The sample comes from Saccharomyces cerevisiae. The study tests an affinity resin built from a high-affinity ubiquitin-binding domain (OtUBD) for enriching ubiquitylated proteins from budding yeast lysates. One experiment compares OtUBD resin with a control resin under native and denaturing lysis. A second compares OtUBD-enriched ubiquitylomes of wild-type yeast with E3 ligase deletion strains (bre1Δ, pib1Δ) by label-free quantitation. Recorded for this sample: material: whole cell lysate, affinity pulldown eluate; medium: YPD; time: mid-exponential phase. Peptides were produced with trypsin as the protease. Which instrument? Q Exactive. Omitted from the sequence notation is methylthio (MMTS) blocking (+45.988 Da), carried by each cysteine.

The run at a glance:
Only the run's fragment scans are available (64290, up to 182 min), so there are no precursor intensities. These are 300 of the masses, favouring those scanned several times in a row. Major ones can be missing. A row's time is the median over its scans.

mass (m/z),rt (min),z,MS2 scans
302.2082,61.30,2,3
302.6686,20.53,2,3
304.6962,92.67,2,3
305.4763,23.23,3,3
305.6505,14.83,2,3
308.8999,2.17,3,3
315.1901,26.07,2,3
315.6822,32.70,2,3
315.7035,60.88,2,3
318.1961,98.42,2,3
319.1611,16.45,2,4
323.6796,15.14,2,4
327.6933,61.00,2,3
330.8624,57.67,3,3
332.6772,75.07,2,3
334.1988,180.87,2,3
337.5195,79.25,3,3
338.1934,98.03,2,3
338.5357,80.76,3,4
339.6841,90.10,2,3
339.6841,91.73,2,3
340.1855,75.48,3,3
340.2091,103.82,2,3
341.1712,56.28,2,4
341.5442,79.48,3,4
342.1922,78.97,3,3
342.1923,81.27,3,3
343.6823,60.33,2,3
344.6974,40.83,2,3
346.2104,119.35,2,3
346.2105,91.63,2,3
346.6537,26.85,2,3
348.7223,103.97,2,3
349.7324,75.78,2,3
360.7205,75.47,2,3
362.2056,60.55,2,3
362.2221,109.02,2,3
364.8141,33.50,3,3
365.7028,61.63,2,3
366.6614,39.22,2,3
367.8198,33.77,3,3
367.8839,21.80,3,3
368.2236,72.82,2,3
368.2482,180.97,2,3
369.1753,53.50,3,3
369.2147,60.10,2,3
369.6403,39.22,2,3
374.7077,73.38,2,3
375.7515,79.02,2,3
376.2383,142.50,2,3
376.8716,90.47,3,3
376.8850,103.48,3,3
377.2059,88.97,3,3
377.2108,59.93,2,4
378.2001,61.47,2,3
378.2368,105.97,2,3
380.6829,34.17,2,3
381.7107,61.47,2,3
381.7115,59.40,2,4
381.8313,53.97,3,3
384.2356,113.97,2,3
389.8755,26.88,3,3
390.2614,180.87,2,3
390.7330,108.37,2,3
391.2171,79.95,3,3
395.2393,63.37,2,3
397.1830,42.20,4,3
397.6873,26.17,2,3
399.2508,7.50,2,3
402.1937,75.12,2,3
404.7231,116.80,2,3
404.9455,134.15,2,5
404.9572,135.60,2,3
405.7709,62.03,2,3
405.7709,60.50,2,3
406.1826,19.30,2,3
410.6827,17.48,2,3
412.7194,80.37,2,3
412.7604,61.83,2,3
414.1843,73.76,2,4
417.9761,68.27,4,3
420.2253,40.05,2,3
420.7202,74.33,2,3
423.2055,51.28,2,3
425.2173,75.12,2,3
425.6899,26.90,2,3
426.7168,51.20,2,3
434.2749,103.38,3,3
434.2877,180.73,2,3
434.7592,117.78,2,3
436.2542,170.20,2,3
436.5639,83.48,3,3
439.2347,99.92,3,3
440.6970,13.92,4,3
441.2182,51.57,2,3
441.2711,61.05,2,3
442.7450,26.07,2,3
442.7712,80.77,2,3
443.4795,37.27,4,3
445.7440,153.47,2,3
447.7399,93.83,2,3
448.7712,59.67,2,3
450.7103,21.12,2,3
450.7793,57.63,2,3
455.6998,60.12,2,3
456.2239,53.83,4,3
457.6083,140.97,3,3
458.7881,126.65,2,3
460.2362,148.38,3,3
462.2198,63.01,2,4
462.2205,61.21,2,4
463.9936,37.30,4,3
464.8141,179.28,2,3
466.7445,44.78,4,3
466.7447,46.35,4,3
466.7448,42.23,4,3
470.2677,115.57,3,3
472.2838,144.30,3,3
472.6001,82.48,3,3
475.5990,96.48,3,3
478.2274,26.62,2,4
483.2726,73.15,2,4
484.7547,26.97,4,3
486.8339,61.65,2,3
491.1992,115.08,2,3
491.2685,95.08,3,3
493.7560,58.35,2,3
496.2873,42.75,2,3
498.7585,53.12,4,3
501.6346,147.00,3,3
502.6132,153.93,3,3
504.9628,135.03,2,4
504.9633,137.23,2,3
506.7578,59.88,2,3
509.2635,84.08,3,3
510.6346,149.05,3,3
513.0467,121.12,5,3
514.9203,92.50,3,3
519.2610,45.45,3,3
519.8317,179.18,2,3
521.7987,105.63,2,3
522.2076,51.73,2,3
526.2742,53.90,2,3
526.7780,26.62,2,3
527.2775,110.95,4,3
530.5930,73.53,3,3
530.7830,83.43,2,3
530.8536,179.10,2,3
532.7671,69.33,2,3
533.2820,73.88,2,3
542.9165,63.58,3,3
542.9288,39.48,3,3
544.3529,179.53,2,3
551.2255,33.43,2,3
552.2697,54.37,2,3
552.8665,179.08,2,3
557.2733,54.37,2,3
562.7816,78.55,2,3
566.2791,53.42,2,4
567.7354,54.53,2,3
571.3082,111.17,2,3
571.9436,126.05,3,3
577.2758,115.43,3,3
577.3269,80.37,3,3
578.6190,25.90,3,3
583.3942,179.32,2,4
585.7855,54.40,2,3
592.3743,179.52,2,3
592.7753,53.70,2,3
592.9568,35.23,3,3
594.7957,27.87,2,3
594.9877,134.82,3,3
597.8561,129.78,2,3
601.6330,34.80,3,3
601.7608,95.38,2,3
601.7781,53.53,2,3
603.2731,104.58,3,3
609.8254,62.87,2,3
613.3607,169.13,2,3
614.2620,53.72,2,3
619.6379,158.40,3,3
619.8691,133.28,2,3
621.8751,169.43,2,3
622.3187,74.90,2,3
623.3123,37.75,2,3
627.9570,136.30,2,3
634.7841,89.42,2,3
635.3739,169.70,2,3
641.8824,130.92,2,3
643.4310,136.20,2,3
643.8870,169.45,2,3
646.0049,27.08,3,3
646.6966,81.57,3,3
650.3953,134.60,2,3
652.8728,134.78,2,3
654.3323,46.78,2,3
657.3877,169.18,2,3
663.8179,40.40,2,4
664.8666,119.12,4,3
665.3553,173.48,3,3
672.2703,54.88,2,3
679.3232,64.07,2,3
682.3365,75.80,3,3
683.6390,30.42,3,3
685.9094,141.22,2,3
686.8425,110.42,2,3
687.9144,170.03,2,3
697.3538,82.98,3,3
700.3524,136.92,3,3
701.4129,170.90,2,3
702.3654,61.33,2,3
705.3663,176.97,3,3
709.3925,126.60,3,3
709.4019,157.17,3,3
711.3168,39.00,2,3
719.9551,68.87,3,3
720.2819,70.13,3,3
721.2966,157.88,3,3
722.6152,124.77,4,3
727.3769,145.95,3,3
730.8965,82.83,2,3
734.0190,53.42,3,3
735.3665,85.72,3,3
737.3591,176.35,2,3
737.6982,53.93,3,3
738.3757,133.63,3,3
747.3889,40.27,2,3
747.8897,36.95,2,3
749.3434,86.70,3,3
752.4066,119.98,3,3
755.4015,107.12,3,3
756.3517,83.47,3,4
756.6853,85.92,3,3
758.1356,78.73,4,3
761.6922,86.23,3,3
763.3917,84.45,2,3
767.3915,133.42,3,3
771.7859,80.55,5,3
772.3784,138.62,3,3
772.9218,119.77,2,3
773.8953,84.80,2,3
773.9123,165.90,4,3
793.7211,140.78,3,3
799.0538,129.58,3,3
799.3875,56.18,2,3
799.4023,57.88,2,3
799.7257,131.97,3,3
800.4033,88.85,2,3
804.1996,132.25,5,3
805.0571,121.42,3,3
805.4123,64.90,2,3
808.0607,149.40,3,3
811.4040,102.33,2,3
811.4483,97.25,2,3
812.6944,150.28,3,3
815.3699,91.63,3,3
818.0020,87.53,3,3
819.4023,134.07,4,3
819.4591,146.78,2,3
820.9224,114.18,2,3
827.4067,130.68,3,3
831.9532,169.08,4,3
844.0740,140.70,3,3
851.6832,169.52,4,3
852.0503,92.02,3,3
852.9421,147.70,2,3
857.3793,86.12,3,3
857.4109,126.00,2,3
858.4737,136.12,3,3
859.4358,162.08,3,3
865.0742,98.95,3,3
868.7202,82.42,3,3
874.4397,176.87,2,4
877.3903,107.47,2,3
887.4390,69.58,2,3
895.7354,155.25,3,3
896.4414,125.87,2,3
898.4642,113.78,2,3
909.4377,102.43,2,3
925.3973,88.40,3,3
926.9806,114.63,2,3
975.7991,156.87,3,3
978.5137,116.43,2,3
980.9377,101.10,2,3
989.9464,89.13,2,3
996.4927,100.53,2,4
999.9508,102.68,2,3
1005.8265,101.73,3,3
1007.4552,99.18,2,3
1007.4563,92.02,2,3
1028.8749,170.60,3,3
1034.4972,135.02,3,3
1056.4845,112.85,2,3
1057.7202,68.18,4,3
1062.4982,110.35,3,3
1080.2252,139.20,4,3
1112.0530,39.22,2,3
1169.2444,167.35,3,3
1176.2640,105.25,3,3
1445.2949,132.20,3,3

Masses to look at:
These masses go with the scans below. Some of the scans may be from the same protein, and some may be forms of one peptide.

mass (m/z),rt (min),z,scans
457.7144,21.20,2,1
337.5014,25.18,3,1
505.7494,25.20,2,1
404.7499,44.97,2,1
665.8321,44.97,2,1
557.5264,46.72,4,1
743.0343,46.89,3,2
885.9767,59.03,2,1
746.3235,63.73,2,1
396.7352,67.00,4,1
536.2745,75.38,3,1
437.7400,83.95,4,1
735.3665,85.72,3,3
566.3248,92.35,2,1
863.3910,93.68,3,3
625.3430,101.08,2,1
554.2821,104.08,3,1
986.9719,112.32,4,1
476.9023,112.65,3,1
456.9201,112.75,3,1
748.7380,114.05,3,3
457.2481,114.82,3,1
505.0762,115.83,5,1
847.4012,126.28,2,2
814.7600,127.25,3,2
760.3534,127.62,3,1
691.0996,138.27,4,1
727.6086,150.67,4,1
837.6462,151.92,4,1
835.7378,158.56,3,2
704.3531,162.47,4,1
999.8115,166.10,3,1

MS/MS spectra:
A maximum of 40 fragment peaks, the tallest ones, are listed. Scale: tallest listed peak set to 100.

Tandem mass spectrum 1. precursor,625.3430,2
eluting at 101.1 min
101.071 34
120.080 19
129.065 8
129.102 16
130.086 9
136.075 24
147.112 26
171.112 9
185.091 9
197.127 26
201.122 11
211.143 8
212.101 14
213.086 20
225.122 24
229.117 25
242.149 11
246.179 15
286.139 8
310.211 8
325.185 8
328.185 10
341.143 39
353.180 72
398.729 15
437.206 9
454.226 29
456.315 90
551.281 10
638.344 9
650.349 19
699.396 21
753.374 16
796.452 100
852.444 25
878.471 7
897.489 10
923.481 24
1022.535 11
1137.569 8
Best hit: [-17.0265]-QLQTPGADPLVK - 99%
From: Vacuolar protein sorting-associated protein 9 (VPS9, P54787)
Fragment matches: y1 at 147.112, y2 at 246.179, y4 at 456.315, y7 at 699.396, y8 at 796.452, y8^2 at 398.729, y9 at 897.489, b2 at 225.122, b3 at 353.180, b4 at 454.226, b5 at 551.281, y1-H2O at 129.102, y1-NH3 at 130.086, b4-NH3 at 437.206, a2 at 197.127, a3 at 325.185, internal GA at 129.065, internal DP-CO at 185.091, internal PL at 211.143, internal DP at 213.086, internal LQ at 242.149, internal PLV at 310.211, internal PGAD at 341.143, imm Q at 101.071

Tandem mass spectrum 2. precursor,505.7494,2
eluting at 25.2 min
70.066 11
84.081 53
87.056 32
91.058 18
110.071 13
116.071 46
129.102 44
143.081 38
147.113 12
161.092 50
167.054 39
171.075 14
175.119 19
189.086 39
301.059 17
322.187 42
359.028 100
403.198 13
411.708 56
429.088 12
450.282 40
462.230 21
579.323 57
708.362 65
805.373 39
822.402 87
Best hit: STNEEKFR - 99%
From: Transposon Ty1-ER1 Gag-Pol polyprotein (TY1B-ER1, Q03612) (or a close relative)
Fragment matches: y1 at 175.119, y2 at 322.187, y3 at 450.282, y4 at 579.323, y5 at 708.362, y6 at 822.402, y6^2 at 411.708, y7^2 at 462.230, b2 at 189.086, y6-NH3 at 805.373, y6-NH3^2 at 403.198, b2-H2O at 171.075, a2 at 161.092, imm K-NH3 at 84.081, imm N at 87.056

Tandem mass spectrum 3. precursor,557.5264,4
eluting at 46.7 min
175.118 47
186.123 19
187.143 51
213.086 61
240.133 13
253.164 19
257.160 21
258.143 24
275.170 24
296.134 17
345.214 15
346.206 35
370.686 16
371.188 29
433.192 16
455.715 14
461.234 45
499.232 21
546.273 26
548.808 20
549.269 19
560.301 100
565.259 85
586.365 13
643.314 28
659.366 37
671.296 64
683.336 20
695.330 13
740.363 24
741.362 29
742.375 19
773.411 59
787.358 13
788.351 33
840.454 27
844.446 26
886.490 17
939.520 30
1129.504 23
Best hit: SAHHIHSASSNPDINVVDAQK - 99%
From: Transposon Ty1-ER1 Gag-Pol polyprotein (TY1B-ER1, Q03612) (or a close relative)
Fragment matches: y2 at 275.170, y3 at 346.206, y4 at 461.234, y5 at 560.301, y6 at 659.366, y7 at 773.411, y8 at 886.490, b3 at 296.134, b4 at 433.192, b5 at 546.273, b6 at 683.336, b11 at 1129.504, b11^2 at 565.259, b13^2 at 671.296, y2-H2O at 257.160, y2-NH3 at 258.143, b9-H2O^2 at 455.715, b10-H2O^2 at 499.232, internal PD at 213.086

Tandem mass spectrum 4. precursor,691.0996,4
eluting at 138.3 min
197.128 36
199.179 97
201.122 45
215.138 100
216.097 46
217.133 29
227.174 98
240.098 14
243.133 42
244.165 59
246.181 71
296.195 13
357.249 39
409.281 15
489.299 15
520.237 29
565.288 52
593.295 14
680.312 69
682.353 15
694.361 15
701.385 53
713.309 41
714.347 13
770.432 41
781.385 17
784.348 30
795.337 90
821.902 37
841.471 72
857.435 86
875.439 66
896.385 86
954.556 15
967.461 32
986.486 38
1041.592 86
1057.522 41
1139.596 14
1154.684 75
Best hit: EILKEFDPFSQLEQANGNPDKDVK - 90%
From: Vacuolar protein sorting-associated protein 9 (VPS9, P54787)
Fragment matches: y2 at 246.181, y4 at 489.299, y6 at 701.385, y9 at 986.486, y10 at 1057.522, y11^2 at 593.295, y13^2 at 714.347, y15^2 at 821.902, b2 at 243.133, b7 at 875.439, b7-H2O at 857.435, a2 at 215.138, internal KEFD at 520.237
Probable co-eluting peptide: LLLSLAEQGVLPK (2+), giving b2 at 227.174, y2 at 244.165, y3 at 357.249, y8 at 841.471, y9 at 954.556, y10 at 1041.592

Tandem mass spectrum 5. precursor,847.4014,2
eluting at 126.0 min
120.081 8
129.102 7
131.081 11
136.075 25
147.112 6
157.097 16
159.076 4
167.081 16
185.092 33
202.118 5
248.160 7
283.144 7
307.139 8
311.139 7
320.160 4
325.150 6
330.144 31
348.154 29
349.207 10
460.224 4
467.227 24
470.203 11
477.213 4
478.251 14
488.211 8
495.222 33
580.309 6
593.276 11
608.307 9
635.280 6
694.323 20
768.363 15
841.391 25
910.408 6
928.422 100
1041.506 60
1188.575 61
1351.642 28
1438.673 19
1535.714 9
Best hit: SAPSYFISFTDETTK - 99%
From: Transposon Ty1-ER1 Gag-Pol polyprotein (TY1B-ER1, Q03612) (or a close relative)
Fragment matches: y1 at 147.112, y2 at 248.160, y3 at 349.207, y4 at 478.251, y5 at 593.276, y6 at 694.323, y7 at 841.391, y8 at 928.422, y9 at 1041.506, y10 at 1188.575, y11 at 1351.642, y12 at 1438.673, y13 at 1535.714, y13^2 at 768.363, b2 at 159.076, y1-H2O at 129.102, y8-H2O at 910.408, b4-H2O at 325.150, b5-H2O at 488.211, b6-H2O at 635.280, a2 at 131.081, internal PS-CO at 157.097, internal PS-H2O at 167.081, internal PS at 185.092, internal YF-CO at 283.144, internal YF at 311.139, internal PSY-H2O at 330.144, internal PSY at 348.154, internal PSYF at 495.222, internal PSYFI at 608.307, imm F at 120.081, imm Y at 136.075

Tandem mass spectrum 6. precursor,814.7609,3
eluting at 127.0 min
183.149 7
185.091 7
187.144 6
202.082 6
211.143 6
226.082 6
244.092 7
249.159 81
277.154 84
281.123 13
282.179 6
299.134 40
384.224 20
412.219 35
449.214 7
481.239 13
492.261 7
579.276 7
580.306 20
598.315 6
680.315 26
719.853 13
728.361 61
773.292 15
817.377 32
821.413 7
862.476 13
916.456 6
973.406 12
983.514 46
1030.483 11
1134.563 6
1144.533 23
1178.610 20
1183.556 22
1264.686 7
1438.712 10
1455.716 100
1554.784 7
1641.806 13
Best hit: YLLPSNISVPTINNVHTSESTR - 99%
From: Transposon Ty1-ER1 Gag-Pol polyprotein (TY1B-ER1, Q03612) (or a close relative)
Fragment matches: y5 at 579.276, y6 at 680.315, y7 at 817.377, y8 at 916.456, y9 at 1030.483, y10 at 1144.533, y13 at 1455.716, y13^2 at 728.361, y14 at 1554.784, y15 at 1641.806, y15^2 at 821.413, b2 at 277.154, b21^2 at 1134.563, y13-NH3^2 at 719.853, a2 at 249.159, internal LP-CO at 183.149, internal PS at 185.091, internal SN at 202.082, internal LP at 211.143, internal PSN-H2O at 281.123, internal PSN at 299.134, internal LPSN at 412.219, internal PSNISV at 598.315

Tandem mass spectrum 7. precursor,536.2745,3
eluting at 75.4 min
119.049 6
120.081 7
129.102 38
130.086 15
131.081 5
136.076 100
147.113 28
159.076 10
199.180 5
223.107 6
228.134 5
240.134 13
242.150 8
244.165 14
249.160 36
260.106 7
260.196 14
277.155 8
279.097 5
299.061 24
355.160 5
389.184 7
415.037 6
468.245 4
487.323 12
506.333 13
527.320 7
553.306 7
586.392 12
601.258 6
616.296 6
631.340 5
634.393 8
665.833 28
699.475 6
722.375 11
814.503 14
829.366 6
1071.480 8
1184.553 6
Best hit: YLVDRDDVEQNLK - 99%
From: Inositol phosphorylceramide synthase regulatory subunit KEI1 (KEI1, Q06346)
Fragment matches: y1 at 147.113, y2 at 260.196, y5 at 631.340, y10^2 at 616.296, y11^2 at 665.833, y12^2 at 722.375, b2 at 277.155, y1-H2O at 129.102, y1-NH3 at 130.086, a2 at 249.160, internal NL at 228.134, imm Y at 136.076

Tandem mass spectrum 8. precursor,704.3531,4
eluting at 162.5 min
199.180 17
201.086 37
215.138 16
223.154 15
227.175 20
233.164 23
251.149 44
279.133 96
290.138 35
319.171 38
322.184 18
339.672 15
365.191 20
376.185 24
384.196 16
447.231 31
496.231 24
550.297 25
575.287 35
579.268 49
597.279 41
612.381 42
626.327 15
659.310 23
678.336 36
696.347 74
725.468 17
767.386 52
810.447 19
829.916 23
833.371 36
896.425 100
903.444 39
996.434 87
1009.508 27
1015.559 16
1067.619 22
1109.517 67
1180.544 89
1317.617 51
Best hit: HLNMTVAELFLDIHAIYEEQQGSR - 99%
From: Transposon Ty1-ER1 Gag-Pol polyprotein (TY1B-ER1, Q03612) (or a close relative)
Fragment matches: y3 at 319.171, y4 at 447.231, y5 at 575.287, y7 at 833.371, y8 at 996.434, y9 at 1109.517, y10 at 1180.544, y11 at 1317.617, y11^2 at 659.310, y15^2 at 903.444, b2 at 251.149, b3 at 365.191, b4 at 496.231, b5 at 597.279, b6 at 696.347, b7 at 767.386, b7^2 at 384.196, b8 at 896.425, b9 at 1009.508, b5-H2O at 579.268, b5-H2O^2 at 290.138, b6-H2O at 678.336, b6-H2O^2 at 339.672, b11-H2O^2 at 626.327, a2 at 223.154, internal AE at 201.086, internal IHA at 322.184, internal FLD at 376.185

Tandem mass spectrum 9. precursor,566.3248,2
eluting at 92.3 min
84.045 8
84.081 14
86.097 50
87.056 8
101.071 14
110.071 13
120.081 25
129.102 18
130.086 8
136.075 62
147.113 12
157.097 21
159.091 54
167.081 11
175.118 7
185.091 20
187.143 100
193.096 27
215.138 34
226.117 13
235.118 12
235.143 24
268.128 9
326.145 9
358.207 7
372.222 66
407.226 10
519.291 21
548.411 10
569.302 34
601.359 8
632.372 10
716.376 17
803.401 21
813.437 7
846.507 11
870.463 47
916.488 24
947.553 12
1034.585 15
Best hit: PSTTLLFPQK - 99%
From: Transcription factor STP1 (STP1, Q00947)
Fragment matches: y1 at 147.113, y3 at 372.222, y4 at 519.291, y5 at 632.372, y7 at 846.507, y8 at 947.553, y9 at 1034.585, b2 at 185.091, y1-H2O at 129.102, y1-NH3 at 130.086, b2-H2O at 167.081, b3-H2O at 268.128, a2 at 157.097, imm Q-NH3 at 84.045, imm K-NH3 at 84.081, imm L/I at 86.097, imm Q at 101.071, imm F at 120.081

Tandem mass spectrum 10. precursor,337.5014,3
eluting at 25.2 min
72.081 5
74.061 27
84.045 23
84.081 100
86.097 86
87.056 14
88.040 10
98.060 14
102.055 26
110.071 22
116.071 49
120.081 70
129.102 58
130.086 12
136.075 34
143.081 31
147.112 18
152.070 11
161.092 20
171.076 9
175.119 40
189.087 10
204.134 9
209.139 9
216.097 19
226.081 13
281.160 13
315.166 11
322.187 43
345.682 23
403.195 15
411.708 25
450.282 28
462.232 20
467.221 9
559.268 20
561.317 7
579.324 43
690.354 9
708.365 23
The same neutral mass as scan 2, in a different charge state and at about the same time. Recurring here: that scan's b2, y1, y2, y3, y4, y5, y6^2 and y7^2.
Best hit: STNEEKFR - 99%
From: Transposon Ty1-ER1 Gag-Pol polyprotein (TY1B-ER1, Q03612) (or a close relative)
Fragment matches: y1 at 175.119, y2 at 322.187, y3 at 450.282, y4 at 579.324, y5 at 708.365, y6^2 at 411.708, y7^2 at 462.232, b2 at 189.087, y4-H2O at 561.317, y4-H2O^2 at 281.160, y5-H2O at 690.354, y5-H2O^2 at 345.682, y6-NH3^2 at 403.195, b2-H2O at 171.076, a2 at 161.092, imm T at 74.061, imm E-H2O at 84.045, imm K-NH3 at 84.081, imm N at 87.056, imm E at 102.055, imm F at 120.081

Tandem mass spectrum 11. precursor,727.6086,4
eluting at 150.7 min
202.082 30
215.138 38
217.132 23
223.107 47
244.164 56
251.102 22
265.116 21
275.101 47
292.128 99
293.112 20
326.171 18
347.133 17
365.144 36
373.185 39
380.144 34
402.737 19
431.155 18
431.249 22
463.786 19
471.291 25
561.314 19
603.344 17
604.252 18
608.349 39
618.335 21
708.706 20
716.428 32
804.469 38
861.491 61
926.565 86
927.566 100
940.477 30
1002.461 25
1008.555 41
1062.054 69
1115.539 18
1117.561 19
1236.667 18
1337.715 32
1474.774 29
Best hit: YQNSYEPFQYLHTDIFGPVHNLPK - 90%
From: Transposon Ty1-ER1 Gag-Pol polyprotein (TY1B-ER1, Q03612) (or a close relative)
Fragment matches: y2 at 244.164, y4 at 471.291, y5 at 608.349, y7 at 804.469, y7^2 at 402.737, y8 at 861.491, y8^2 at 431.249, y9 at 1008.555, y11 at 1236.667, y12 at 1337.715, y13 at 1474.774, y18^2 at 1062.054, b2 at 292.128, y19-H2O^2 at 1117.561, b2-NH3 at 275.101, internal NS at 202.082, internal SY-CO at 223.107, internal SY at 251.102, internal YE-CO at 265.116, internal YE at 293.112, internal NSY-H2O at 347.133, internal NSY at 365.144, internal PFQ at 373.185, internal SYE at 380.144, internal PVHNL at 561.314

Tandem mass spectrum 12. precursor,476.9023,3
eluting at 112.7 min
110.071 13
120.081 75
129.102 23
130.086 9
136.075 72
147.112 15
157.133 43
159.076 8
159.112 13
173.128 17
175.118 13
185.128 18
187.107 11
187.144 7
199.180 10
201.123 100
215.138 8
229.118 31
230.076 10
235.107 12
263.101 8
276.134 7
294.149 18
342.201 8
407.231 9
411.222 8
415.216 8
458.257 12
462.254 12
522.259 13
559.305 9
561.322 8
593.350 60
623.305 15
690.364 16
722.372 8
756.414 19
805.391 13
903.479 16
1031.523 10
Best hit: DILSVDYTDIM[+15.9949]K - 99%
From: Transposon Ty1-ER1 Gag-Pol polyprotein (TY1B-ER1, Q03612) (or a close relative)
Fragment matches: y1 at 147.112, y2 at 294.149, y3 at 407.231, y4 at 522.259, y5 at 623.305, b2 at 229.118, b3 at 342.201, y1-H2O at 129.102, y1-NH3 at 130.086, y2-H2O at 276.134, y4-CH4SO at 458.257, y5-CH4SO at 559.305, y6-CH4SO at 722.372, b4-H2O at 411.222, a2 at 201.123, internal LSVD at 415.216, imm Y at 136.075

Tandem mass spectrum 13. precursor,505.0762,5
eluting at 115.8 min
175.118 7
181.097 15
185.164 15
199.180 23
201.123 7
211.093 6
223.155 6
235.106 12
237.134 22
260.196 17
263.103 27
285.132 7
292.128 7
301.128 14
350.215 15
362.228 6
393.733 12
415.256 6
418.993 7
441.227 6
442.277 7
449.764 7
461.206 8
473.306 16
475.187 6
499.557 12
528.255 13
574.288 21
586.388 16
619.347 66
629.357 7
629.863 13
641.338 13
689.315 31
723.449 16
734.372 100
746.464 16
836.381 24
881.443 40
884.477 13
Best hit: ILVHYQPSYYHFHIHIVNIK - 90%
From: m7GpppX diphosphatase (DCS1, Q06151)
Fragment matches: y2 at 260.196, y4 at 473.306, y5 at 586.388, y6 at 723.449, y6^2 at 362.228, y10^2 at 629.357, a2 at 199.180

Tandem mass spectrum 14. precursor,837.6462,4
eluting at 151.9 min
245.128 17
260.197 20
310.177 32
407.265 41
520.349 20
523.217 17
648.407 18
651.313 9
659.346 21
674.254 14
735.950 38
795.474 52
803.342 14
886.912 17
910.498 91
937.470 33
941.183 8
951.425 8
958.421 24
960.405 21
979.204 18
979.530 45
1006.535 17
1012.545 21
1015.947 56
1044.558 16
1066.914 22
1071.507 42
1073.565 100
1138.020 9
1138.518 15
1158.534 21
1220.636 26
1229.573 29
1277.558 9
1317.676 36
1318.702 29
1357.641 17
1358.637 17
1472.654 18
Best hit: AAAEETNRDISAQDKGDEEPFYDFQIFIK - 99%
From: Vacuolar protein sorting-associated protein 9 (VPS9, P54787)
Fragment matches: y2 at 260.197, y3 at 407.265, y4 at 520.349, y5 at 648.407, y6 at 795.474, y7 at 910.498, y8 at 1073.565, y9 at 1220.636, y10 at 1317.676, y10^2 at 659.346, b9 at 958.421, b10 at 1071.507, b11 at 1158.534, b12 at 1229.573, b13 at 1357.641, b14 at 1472.654, b17^2 at 886.912, b18^2 at 951.425, b19^2 at 1015.947, internal PF at 245.128, internal PFYD at 523.217, b13+i at 1358.637

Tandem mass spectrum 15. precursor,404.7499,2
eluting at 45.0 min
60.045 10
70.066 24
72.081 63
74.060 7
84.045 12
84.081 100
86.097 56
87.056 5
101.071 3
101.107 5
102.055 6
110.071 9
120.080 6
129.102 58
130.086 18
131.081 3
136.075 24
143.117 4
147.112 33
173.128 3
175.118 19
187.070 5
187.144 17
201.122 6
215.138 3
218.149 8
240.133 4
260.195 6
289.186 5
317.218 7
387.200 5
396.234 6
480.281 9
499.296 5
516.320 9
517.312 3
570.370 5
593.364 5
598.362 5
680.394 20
Best hit: KSLYGLK - 98%
From: Transposon Ty1-ER1 Gag-Pol polyprotein (TY1B-ER1, Q03612) (or a close relative)
Fragment matches: y1 at 147.112, y2 at 260.195, y3 at 317.218, y4 at 480.281, y5 at 593.364, y6 at 680.394, y1-H2O at 129.102, y1-NH3 at 130.086, a1 at 101.107, precursor-NH3^2 at 396.234, imm S at 60.045, imm K-NH3 at 84.081, imm L/I at 86.097, imm Y at 136.075

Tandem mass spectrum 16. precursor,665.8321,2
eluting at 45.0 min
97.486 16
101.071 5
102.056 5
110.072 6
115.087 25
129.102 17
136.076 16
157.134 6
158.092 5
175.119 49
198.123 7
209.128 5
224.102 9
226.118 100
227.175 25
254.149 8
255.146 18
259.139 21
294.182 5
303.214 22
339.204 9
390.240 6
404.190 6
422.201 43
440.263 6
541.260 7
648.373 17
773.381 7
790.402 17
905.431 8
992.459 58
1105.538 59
Best hit: PQISDQETEKR - 99%
From: Transposon Ty1-ER1 Gag-Pol polyprotein (TY1B-ER1, Q03612) (or a close relative)
Fragment matches: y1 at 175.119, y2 at 303.214, y6 at 790.402, y7 at 905.431, y8 at 992.459, y9 at 1105.538, b2 at 226.118, b3 at 339.204, b5 at 541.260, y1-NH3 at 158.092, y6-NH3 at 773.381, a2 at 198.123, imm Q at 101.071, imm E at 102.056

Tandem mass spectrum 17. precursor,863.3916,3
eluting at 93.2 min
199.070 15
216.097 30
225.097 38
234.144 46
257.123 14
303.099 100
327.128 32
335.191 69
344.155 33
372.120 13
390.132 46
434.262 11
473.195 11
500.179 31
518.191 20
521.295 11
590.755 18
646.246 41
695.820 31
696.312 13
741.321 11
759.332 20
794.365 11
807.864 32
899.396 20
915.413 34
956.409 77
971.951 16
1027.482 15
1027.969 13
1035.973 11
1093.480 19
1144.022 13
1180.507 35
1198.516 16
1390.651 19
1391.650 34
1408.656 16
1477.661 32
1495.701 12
Best hit: [+42.0106]-MESQQLSQHSPISHGSACASVTSK - 99%
From: Transposon Ty1-ER1 Gag-Pol polyprotein (TY1B-ER1, Q03612) (or a close relative)
Fragment matches: y2 at 234.144, y3 at 335.191, y4 at 434.262, y5 at 521.295, y7 at 741.321, y9 at 899.396, y10 at 956.409, y11 at 1093.480, y12 at 1180.507, y12^2 at 590.755, y14 at 1390.651, y14^2 at 695.820, y15 at 1477.661, y16^2 at 807.864, y18^2 at 915.413, y19^2 at 971.951, y20^2 at 1035.973, b2 at 303.099, b3 at 390.132, b4 at 518.191, b5 at 646.246, b6 at 759.332, b10 at 1198.516, b12 at 1408.656, b13 at 1495.701, y8-H2O at 794.365, y20-NH3^2 at 1027.482, b3-H2O at 372.120, b4-H2O at 500.179, b12-NH3 at 1391.650, b12-NH3^2 at 696.312, internal SQ at 216.097, internal HS at 225.097, internal QQ at 257.123, internal SQQ at 344.155, internal ESQQ at 473.195

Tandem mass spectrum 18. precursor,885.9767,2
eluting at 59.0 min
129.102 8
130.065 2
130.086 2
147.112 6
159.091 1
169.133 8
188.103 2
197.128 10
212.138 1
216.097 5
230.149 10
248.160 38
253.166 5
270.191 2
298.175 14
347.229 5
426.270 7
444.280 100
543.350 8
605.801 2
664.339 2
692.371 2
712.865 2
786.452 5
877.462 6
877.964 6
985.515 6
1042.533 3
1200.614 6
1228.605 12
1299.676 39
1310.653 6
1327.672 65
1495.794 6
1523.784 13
Best hit: none found

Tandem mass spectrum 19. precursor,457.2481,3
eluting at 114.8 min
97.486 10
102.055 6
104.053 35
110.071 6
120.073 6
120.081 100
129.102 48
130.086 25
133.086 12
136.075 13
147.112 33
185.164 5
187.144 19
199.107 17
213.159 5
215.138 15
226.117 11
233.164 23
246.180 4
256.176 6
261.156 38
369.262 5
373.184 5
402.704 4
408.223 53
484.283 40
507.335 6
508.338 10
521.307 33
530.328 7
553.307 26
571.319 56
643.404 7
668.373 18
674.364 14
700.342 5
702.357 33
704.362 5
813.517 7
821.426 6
Best hit: RVIN[+0.9840]SMFIFNK - 99%
From: Transposon Ty1-ER1 Gag-Pol polyprotein (TY1B-ER1, Q03612) (or a close relative)
Fragment matches: y1 at 147.112, y2 at 261.156, y3 at 408.223, y4 at 521.307, y5 at 668.373, b2 at 256.176, b3 at 369.262, b4 at 484.283, b5 at 571.319, b6 at 702.357, y1-H2O at 129.102, y1-NH3 at 130.086, b2-NH3^2 at 120.081, b5-H2O at 553.307, a6 at 674.364, internal VI-CO at 185.164, internal VI at 213.159, imm M at 104.053

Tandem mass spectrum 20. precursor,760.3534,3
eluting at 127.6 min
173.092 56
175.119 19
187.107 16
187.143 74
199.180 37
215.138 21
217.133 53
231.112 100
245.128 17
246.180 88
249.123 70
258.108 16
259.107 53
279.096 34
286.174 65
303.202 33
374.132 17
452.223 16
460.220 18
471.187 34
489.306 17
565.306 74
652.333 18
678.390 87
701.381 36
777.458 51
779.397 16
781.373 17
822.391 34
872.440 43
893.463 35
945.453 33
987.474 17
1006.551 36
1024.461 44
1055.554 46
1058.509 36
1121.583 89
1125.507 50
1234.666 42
Against scan 4, the neutral mass is about 482.33 Da lighter. The peaks in common include scan 4's y2, y4 and y6.
Best hit: EFDPFSQLEQAN[+0.9840]GNPDKDVK - 90%
From: Vacuolar protein sorting-associated protein 9 (VPS9, P54787)
Fragment matches: y2 at 246.180, y4 at 489.306, y6 at 701.381, y8 at 872.440, y9 at 987.474, y10 at 1058.509, y15^2 at 822.391, b2-H2O at 259.107, b3-H2O at 374.132, b4-H2O at 471.187, a2 at 249.123, internal PFSQ at 460.220

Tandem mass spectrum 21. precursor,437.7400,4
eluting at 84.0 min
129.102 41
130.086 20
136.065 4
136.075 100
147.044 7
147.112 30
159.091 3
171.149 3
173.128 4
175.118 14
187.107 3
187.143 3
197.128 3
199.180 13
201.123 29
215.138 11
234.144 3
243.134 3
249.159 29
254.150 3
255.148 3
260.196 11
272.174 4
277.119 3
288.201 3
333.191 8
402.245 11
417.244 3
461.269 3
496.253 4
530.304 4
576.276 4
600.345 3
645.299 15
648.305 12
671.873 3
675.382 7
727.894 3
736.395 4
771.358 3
Best hit: YIEAYHKEVNQLLK - 90%
From: Transposon Ty1-ER1 Gag-Pol polyprotein (TY1B-ER1, Q03612) (or a close relative)
Fragment matches: y1 at 147.112, y2 at 260.196, y3^2 at 187.143, y11^2 at 671.873, y12^2 at 736.395, y1-H2O at 129.102, y1-NH3 at 130.086, a2 at 249.159, internal IE-CO at 215.138, internal IE at 243.134, imm Y at 136.075

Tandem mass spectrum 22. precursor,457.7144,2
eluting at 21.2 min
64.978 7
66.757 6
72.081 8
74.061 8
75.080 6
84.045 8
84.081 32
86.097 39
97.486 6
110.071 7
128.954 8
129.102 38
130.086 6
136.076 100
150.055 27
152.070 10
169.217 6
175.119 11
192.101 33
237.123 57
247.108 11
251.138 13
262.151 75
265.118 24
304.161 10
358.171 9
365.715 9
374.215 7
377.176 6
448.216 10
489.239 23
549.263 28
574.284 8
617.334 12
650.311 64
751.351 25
Best hit: YTTTADSR - 99%
From: Transposon Ty1-ER1 Gag-Pol polyprotein (TY1B-ER1, Q03612) (or a close relative)
Fragment matches: y1 at 175.119, y2 at 262.151, y3 at 377.176, y4 at 448.216, y5 at 549.263, y6 at 650.311, y7 at 751.351, b2 at 265.118, b2-H2O at 247.108, a2 at 237.123, imm T at 74.061, imm Y at 136.076

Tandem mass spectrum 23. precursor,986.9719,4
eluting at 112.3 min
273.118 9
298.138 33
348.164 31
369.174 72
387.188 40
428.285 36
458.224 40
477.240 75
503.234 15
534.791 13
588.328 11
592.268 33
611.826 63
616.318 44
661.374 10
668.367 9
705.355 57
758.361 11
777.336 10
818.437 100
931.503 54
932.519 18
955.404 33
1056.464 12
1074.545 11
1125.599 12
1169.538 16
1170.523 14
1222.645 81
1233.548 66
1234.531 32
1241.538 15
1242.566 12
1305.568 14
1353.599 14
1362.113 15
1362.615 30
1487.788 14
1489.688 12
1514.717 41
Best hit: HDLHLGQELTESTVNHTNHSDDELPGHLLLDSGASR - 90%
From: Transposon Ty1-ER1 Gag-Pol polyprotein (TY1B-ER1, Q03612) (or a close relative)
Fragment matches: y5 at 477.240, y6 at 592.268, y7 at 705.355, y8 at 818.437, y9 at 931.503, y10^2 at 534.791, y11 at 1125.599, y12 at 1222.645, y12^2 at 611.826, y13^2 at 668.367, b4 at 503.234, b5 at 616.318, b23^2 at 1305.568, b24^2 at 1362.113, b3-H2O at 348.164, b24-NH3^2 at 1353.599, b24^2+i at 1362.615

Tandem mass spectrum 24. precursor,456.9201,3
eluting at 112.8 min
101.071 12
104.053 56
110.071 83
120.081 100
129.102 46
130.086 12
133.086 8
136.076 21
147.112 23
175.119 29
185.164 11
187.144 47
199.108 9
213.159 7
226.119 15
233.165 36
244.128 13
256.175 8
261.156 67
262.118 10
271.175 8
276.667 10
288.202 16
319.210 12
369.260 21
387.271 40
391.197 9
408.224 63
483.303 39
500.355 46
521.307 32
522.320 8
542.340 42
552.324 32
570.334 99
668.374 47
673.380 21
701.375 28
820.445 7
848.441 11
Relative to scan 19, the neutral mass is about 0.98 Da lighter. Shared peaks include that scan's b2, b3, y1, y2, y3, y4 and y5. Shifted by that mass: that scan's b4 to 483.303, b5 to 570.334, b6 to 701.375.
Best hit: RVINSMFIFNK - 99%
From: Transposon Ty1-ER1 Gag-Pol polyprotein (TY1B-ER1, Q03612) (or a close relative)
Fragment matches: y1 at 147.112, y2 at 261.156, y3 at 408.224, y4 at 521.307, y5 at 668.374, b2 at 256.175, b3 at 369.260, b4 at 483.303, b5 at 570.334, b6 at 701.375, b7 at 848.441, y1-H2O at 129.102, y1-NH3 at 130.086, y2-NH3 at 244.128, y3-NH3 at 391.197, b2-NH3^2 at 120.081, b5-H2O at 552.324, b5-H2O^2 at 276.667, a5 at 542.340, a6 at 673.380, a7 at 820.445, internal VI-CO at 185.164, internal VI at 213.159, internal FN at 262.118, imm M at 104.053

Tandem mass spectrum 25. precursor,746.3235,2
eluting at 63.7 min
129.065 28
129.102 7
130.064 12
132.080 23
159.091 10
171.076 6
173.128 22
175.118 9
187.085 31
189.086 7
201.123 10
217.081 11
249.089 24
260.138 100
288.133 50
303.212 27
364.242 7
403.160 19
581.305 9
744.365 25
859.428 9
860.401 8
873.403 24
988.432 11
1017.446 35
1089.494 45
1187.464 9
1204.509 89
Best hit: TWDTDEYYDRK - 99%
From: Transposon Ty1-ER1 Gag-Pol polyprotein (TY1B-ER1, Q03612) (or a close relative)
Fragment matches: y2 at 303.212, y4 at 581.305, y5 at 744.365, y6 at 873.403, y7 at 988.432, y8 at 1089.494, y9 at 1204.509, b2 at 288.133, b3 at 403.160, y1-H2O at 129.102, a2 at 260.138, internal DT-CO at 189.086, internal DT at 217.081, imm W at 159.091

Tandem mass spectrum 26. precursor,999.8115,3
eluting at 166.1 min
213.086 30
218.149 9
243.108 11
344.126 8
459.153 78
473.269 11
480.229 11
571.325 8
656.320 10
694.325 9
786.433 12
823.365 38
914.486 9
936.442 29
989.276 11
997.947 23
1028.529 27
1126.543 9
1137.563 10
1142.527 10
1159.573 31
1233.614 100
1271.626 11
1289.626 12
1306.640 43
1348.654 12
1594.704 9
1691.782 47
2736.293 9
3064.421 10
Best hit: KDTLNTLQNMFPDMDPSLIEDVCIAK - 99%
From: Vacuolar protein sorting-associated protein 9 (VPS9, P54787)
Fragment matches: y2 at 218.149, y4 at 480.229, y6 at 694.325, y7 at 823.365, y8 at 936.442, y11 at 1233.614, y12 at 1348.654, y14 at 1594.704, y15 at 1691.782, b7 at 786.433, b8 at 914.486, b9 at 1028.529, b10 at 1159.573, b11 at 1306.640, y24-H2O at 2736.293, b6-NH3 at 656.320, b11-NH3 at 1289.626, internal PD at 213.086, internal QN at 243.108, internal PDM at 344.126, internal PDMD at 459.153

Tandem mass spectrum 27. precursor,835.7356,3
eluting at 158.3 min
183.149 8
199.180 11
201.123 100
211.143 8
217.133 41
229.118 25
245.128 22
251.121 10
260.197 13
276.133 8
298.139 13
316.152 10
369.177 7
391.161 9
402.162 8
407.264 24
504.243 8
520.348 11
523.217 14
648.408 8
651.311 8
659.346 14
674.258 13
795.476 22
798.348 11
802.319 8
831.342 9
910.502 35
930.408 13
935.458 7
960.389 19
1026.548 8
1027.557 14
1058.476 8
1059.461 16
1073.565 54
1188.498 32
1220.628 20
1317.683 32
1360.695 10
Compared with scan 14, the neutral mass is about 842.37 Da lighter. Shared peaks include that scan's y4, y5, y6, y7, y8, y9, y10 and y10^2.
Best hit: DISAQDKGDEEPFYDFQIFIK - 99%
From: Vacuolar protein sorting-associated protein 9 (VPS9, P54787)
Fragment matches: y2 at 260.197, y3 at 407.264, y4 at 520.348, y5 at 648.408, y6 at 795.476, y7 at 910.502, y8 at 1073.565, y9 at 1220.628, y10 at 1317.683, y10^2 at 659.346, b2 at 229.118, b3 at 316.152, b9 at 930.408, b10 at 1059.461, b11 at 1188.498, b14^2 at 798.348, b3-H2O at 298.139, b4-H2O at 369.177, a2 at 201.123, internal PF-CO at 217.133, internal PF at 245.128, internal FQ at 276.133, internal DFQ at 391.161, internal SAQD at 402.162, internal DFQI at 504.243, internal PFYD at 523.217

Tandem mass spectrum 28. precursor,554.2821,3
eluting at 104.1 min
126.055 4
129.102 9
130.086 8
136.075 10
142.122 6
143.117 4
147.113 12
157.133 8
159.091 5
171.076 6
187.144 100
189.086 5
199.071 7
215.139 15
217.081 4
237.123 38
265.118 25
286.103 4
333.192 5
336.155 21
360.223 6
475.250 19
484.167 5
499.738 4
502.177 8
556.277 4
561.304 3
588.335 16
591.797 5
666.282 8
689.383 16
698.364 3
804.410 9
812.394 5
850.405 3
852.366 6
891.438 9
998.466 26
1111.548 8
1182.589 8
Best hit: TITYAIGENHDLWK - 99%
From: m7GpppX diphosphatase (DCS1, Q06151)
Fragment matches: y1 at 147.113, y2 at 333.192, y4 at 561.304, y5 at 698.364, y6 at 812.394, y8 at 998.466, y8^2 at 499.738, y9 at 1111.548, y9^2 at 556.277, y10 at 1182.589, y10^2 at 591.797, b2 at 215.139, y1-H2O at 129.102, y1-NH3 at 130.086, a2 at 187.144, internal TY-CO at 237.123, internal TY at 265.118, internal TYA at 336.155, imm Y at 136.075, imm W at 159.091

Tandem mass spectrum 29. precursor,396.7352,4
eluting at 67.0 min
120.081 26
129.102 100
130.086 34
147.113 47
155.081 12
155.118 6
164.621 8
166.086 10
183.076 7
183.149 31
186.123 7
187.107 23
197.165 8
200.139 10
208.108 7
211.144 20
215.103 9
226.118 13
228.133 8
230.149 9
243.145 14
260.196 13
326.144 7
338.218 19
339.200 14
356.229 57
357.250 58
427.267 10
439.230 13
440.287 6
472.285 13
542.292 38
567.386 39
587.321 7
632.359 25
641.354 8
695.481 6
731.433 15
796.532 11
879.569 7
Best hit: KNIADVM[+15.9949]TKPLPIK - 99%
From: Transposon Ty1-ER1 Gag-Pol polyprotein (TY1B-ER1, Q03612) (or a close relative)
Fragment matches: y1 at 147.113, y2 at 260.196, y3 at 357.250, y5 at 567.386, y6 at 695.481, y7 at 796.532, y8^2 at 472.285, b2 at 243.145, b3 at 356.229, b4 at 427.267, b5 at 542.292, y1-H2O at 129.102, y1-NH3 at 130.086, y8-CH4SO at 879.569, y8-CH4SO^2 at 440.287, b2-NH3 at 226.118, b3-H2O at 338.218, b3-NH3 at 339.200, internal PL-CO at 183.149, internal DV-CO at 187.107, internal NI-CO at 200.139, internal PL at 211.144, internal DV at 215.103, internal NI at 228.133, internal TK at 230.149

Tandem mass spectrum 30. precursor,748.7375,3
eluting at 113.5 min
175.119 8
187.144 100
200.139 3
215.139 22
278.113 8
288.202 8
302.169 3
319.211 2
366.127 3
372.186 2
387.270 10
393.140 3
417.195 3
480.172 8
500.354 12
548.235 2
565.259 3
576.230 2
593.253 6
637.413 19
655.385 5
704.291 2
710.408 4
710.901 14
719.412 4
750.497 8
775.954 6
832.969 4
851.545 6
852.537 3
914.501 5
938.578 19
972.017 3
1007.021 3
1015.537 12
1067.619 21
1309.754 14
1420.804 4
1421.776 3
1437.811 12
Best hit: unknown

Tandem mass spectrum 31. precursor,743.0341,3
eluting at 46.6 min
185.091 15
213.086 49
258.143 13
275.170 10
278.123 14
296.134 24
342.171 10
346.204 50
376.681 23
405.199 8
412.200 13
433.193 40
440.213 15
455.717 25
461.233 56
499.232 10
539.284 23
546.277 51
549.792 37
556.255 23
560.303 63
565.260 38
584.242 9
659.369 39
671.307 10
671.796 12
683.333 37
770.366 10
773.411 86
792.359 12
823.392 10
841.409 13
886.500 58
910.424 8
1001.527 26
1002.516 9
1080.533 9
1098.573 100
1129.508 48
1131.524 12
Same neutral mass as scan 3, at another charge and at about the same time. Shared peaks include that scan's b11^2, y2, y3, y4, y5, y6, y7 and y8.
Best hit: SAHHIHSASSNPDINVVDAQK - 99%
From: Transposon Ty1-ER1 Gag-Pol polyprotein (TY1B-ER1, Q03612) (or a close relative)
Fragment matches: y2 at 275.170, y3 at 346.204, y4 at 461.233, y5 at 560.303, y6 at 659.369, y7 at 773.411, y8 at 886.500, y9 at 1001.527, y10 at 1098.573, y10^2 at 549.792, b3 at 296.134, b4 at 433.193, b5 at 546.277, b6 at 683.333, b6^2 at 342.171, b7 at 770.366, b8 at 841.409, b11 at 1129.508, b11^2 at 565.260, y2-NH3 at 258.143, b3-H2O at 278.123, b7-H2O^2 at 376.681, b8-H2O at 823.392, b8-H2O^2 at 412.200, b9-H2O at 910.424, b9-H2O^2 at 455.717, b10-H2O^2 at 499.232, b11-H2O^2 at 556.255, a4 at 405.199, internal PD-CO at 185.091, internal PD at 213.086, internal NPDI at 440.213, internal PDINV at 539.284

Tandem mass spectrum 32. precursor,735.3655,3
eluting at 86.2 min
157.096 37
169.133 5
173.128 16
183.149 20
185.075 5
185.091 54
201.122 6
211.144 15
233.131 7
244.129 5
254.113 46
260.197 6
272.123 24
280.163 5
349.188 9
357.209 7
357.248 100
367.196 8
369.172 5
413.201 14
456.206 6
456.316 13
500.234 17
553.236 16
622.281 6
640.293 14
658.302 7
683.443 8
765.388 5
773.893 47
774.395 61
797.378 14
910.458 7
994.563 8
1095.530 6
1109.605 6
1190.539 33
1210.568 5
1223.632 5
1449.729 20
Best hit: SPSIDASPPENN[+0.9840]SSHNIVPIK - 75%; alternatively SPSIDASPPEN[+0.9840]NSSHNIVPIK - 20%
Localization is not certain.
From: Transposon Ty1-ER1 Gag-Pol polyprotein (TY1B-ER1, Q03612) (or a close relative)
Fragment matches for the first candidate: y2 at 260.197, y3 at 357.248, y4 at 456.316, y6 at 683.443, y9 at 994.563, y11 at 1223.632, y13 at 1449.729, y14^2 at 773.893, b2 at 185.091, b3 at 272.123, b5 at 500.234, b7 at 658.302, y14-NH3^2 at 765.388, b3-H2O at 254.113, b4-H2O at 367.196, b7-H2O at 640.293, a2 at 157.096, a3 at 244.129, internal SI-CO at 173.128, internal PI-CO at 183.149, internal SI at 201.122, internal PI at 211.144, internal PSID at 413.201, y14^2+i at 774.395

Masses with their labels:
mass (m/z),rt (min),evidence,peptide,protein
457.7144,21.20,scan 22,YTTTADSR,TY1B-ER1 (or a close relative)
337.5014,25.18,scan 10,STNEEKFR,TY1B-ER1 (or a close relative)
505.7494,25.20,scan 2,STNEEKFR,TY1B-ER1 (or a close relative)
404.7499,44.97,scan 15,KSLYGLK,TY1B-ER1 (or a close relative)
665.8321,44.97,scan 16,PQISDQETEKR,TY1B-ER1 (or a close relative)
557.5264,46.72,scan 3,SAHHIHSASSNPDINVVDAQK,TY1B-ER1 (or a close relative)
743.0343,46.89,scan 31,SAHHIHSASSNPDINVVDAQK,TY1B-ER1 (or a close relative)
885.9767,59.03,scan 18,unknown,-
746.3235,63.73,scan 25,TWDTDEYYDRK,TY1B-ER1 (or a close relative)
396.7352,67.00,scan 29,KNIADVM[+15.9949]TKPLPIK,TY1B-ER1 (or a close relative)
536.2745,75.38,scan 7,YLVDRDDVEQNLK,KEI1
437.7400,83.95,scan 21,YIEAYHKEVNQLLK,TY1B-ER1 (or a close relative)
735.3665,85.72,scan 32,SPSIDASPPENN[+0.9840]SSHNIVPIK (site uncertain),TY1B-ER1 (or a close relative)
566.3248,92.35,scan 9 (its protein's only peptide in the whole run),PSTTLLFPQK,STP1 (rests on one peptide)
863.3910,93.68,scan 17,[+42.0106]-MESQQLSQHSPISHGSACASVTSK,TY1B-ER1 (or a close relative)
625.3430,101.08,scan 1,[-17.0265]-QLQTPGADPLVK,VPS9
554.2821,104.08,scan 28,TITYAIGENHDLWK,DCS1
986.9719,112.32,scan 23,HDLHLGQELTESTVNHTNHSDDELPGHLLLDSGASR,TY1B-ER1 (or a close relative)
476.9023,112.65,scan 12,DILSVDYTDIM[+15.9949]K,TY1B-ER1 (or a close relative)
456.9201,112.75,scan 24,RVINSMFIFNK,TY1B-ER1 (or a close relative)
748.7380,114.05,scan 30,unknown,-
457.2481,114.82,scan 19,RVIN[+0.9840]SMFIFNK,TY1B-ER1 (or a close relative)
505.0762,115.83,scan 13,ILVHYQPSYYHFHIHIVNIK,DCS1
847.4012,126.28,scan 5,SAPSYFISFTDETTK,TY1B-ER1 (or a close relative)
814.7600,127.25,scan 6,YLLPSNISVPTINNVHTSESTR,TY1B-ER1 (or a close relative)
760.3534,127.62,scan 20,EFDPFSQLEQAN[+0.9840]GNPDKDVK,VPS9
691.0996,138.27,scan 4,EILKEFDPFSQLEQANGNPDKDVK,VPS9
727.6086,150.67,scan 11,YQNSYEPFQYLHTDIFGPVHNLPK,TY1B-ER1 (or a close relative)
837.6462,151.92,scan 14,AAAEETNRDISAQDKGDEEPFYDFQIFIK,VPS9
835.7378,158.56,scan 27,DISAQDKGDEEPFYDFQIFIK,VPS9
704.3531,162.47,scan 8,HLNMTVAELFLDIHAIYEEQQGSR,TY1B-ER1 (or a close relative)
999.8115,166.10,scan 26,KDTLNTLQNMFPDMDPSLIEDVCIAK,VPS9

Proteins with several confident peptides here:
- Scans 1, 4, 14, 20, 26 and 27: 6 peptides of Vacuolar protein sorting-associated protein 9 (VPS9, P54787). These scans cover residues 8-31, 40-80 and 410-435 of its 451 residues.
- Scans 2, 3, 5, 6, 8, 10, 11, 12, 15, 16, 17, 19, 21, 22, 23, 24, 25, 29, 31 and 32: 17 peptides of Transposon Ty1-ER1 Gag-Pol polyprotein (TY1B-ER1, Q03612). These scans cover residues 1-24, 239-250, 331-354, 431-466, 471-491, 570-591, 658-696, 759-766, 1078-1088, 1093-1113, 1250-1263, 1266-1276, 1282-1292, 1379-1385, 1695-1702 and 1731-1744 of its 1755 residues. Each could also come from a close relative.
- Scans 13 and 28: 2 peptides of m7GpppX diphosphatase (DCS1, Q06151). These scans cover residues 256-275 and 310-323 of its 350 residues.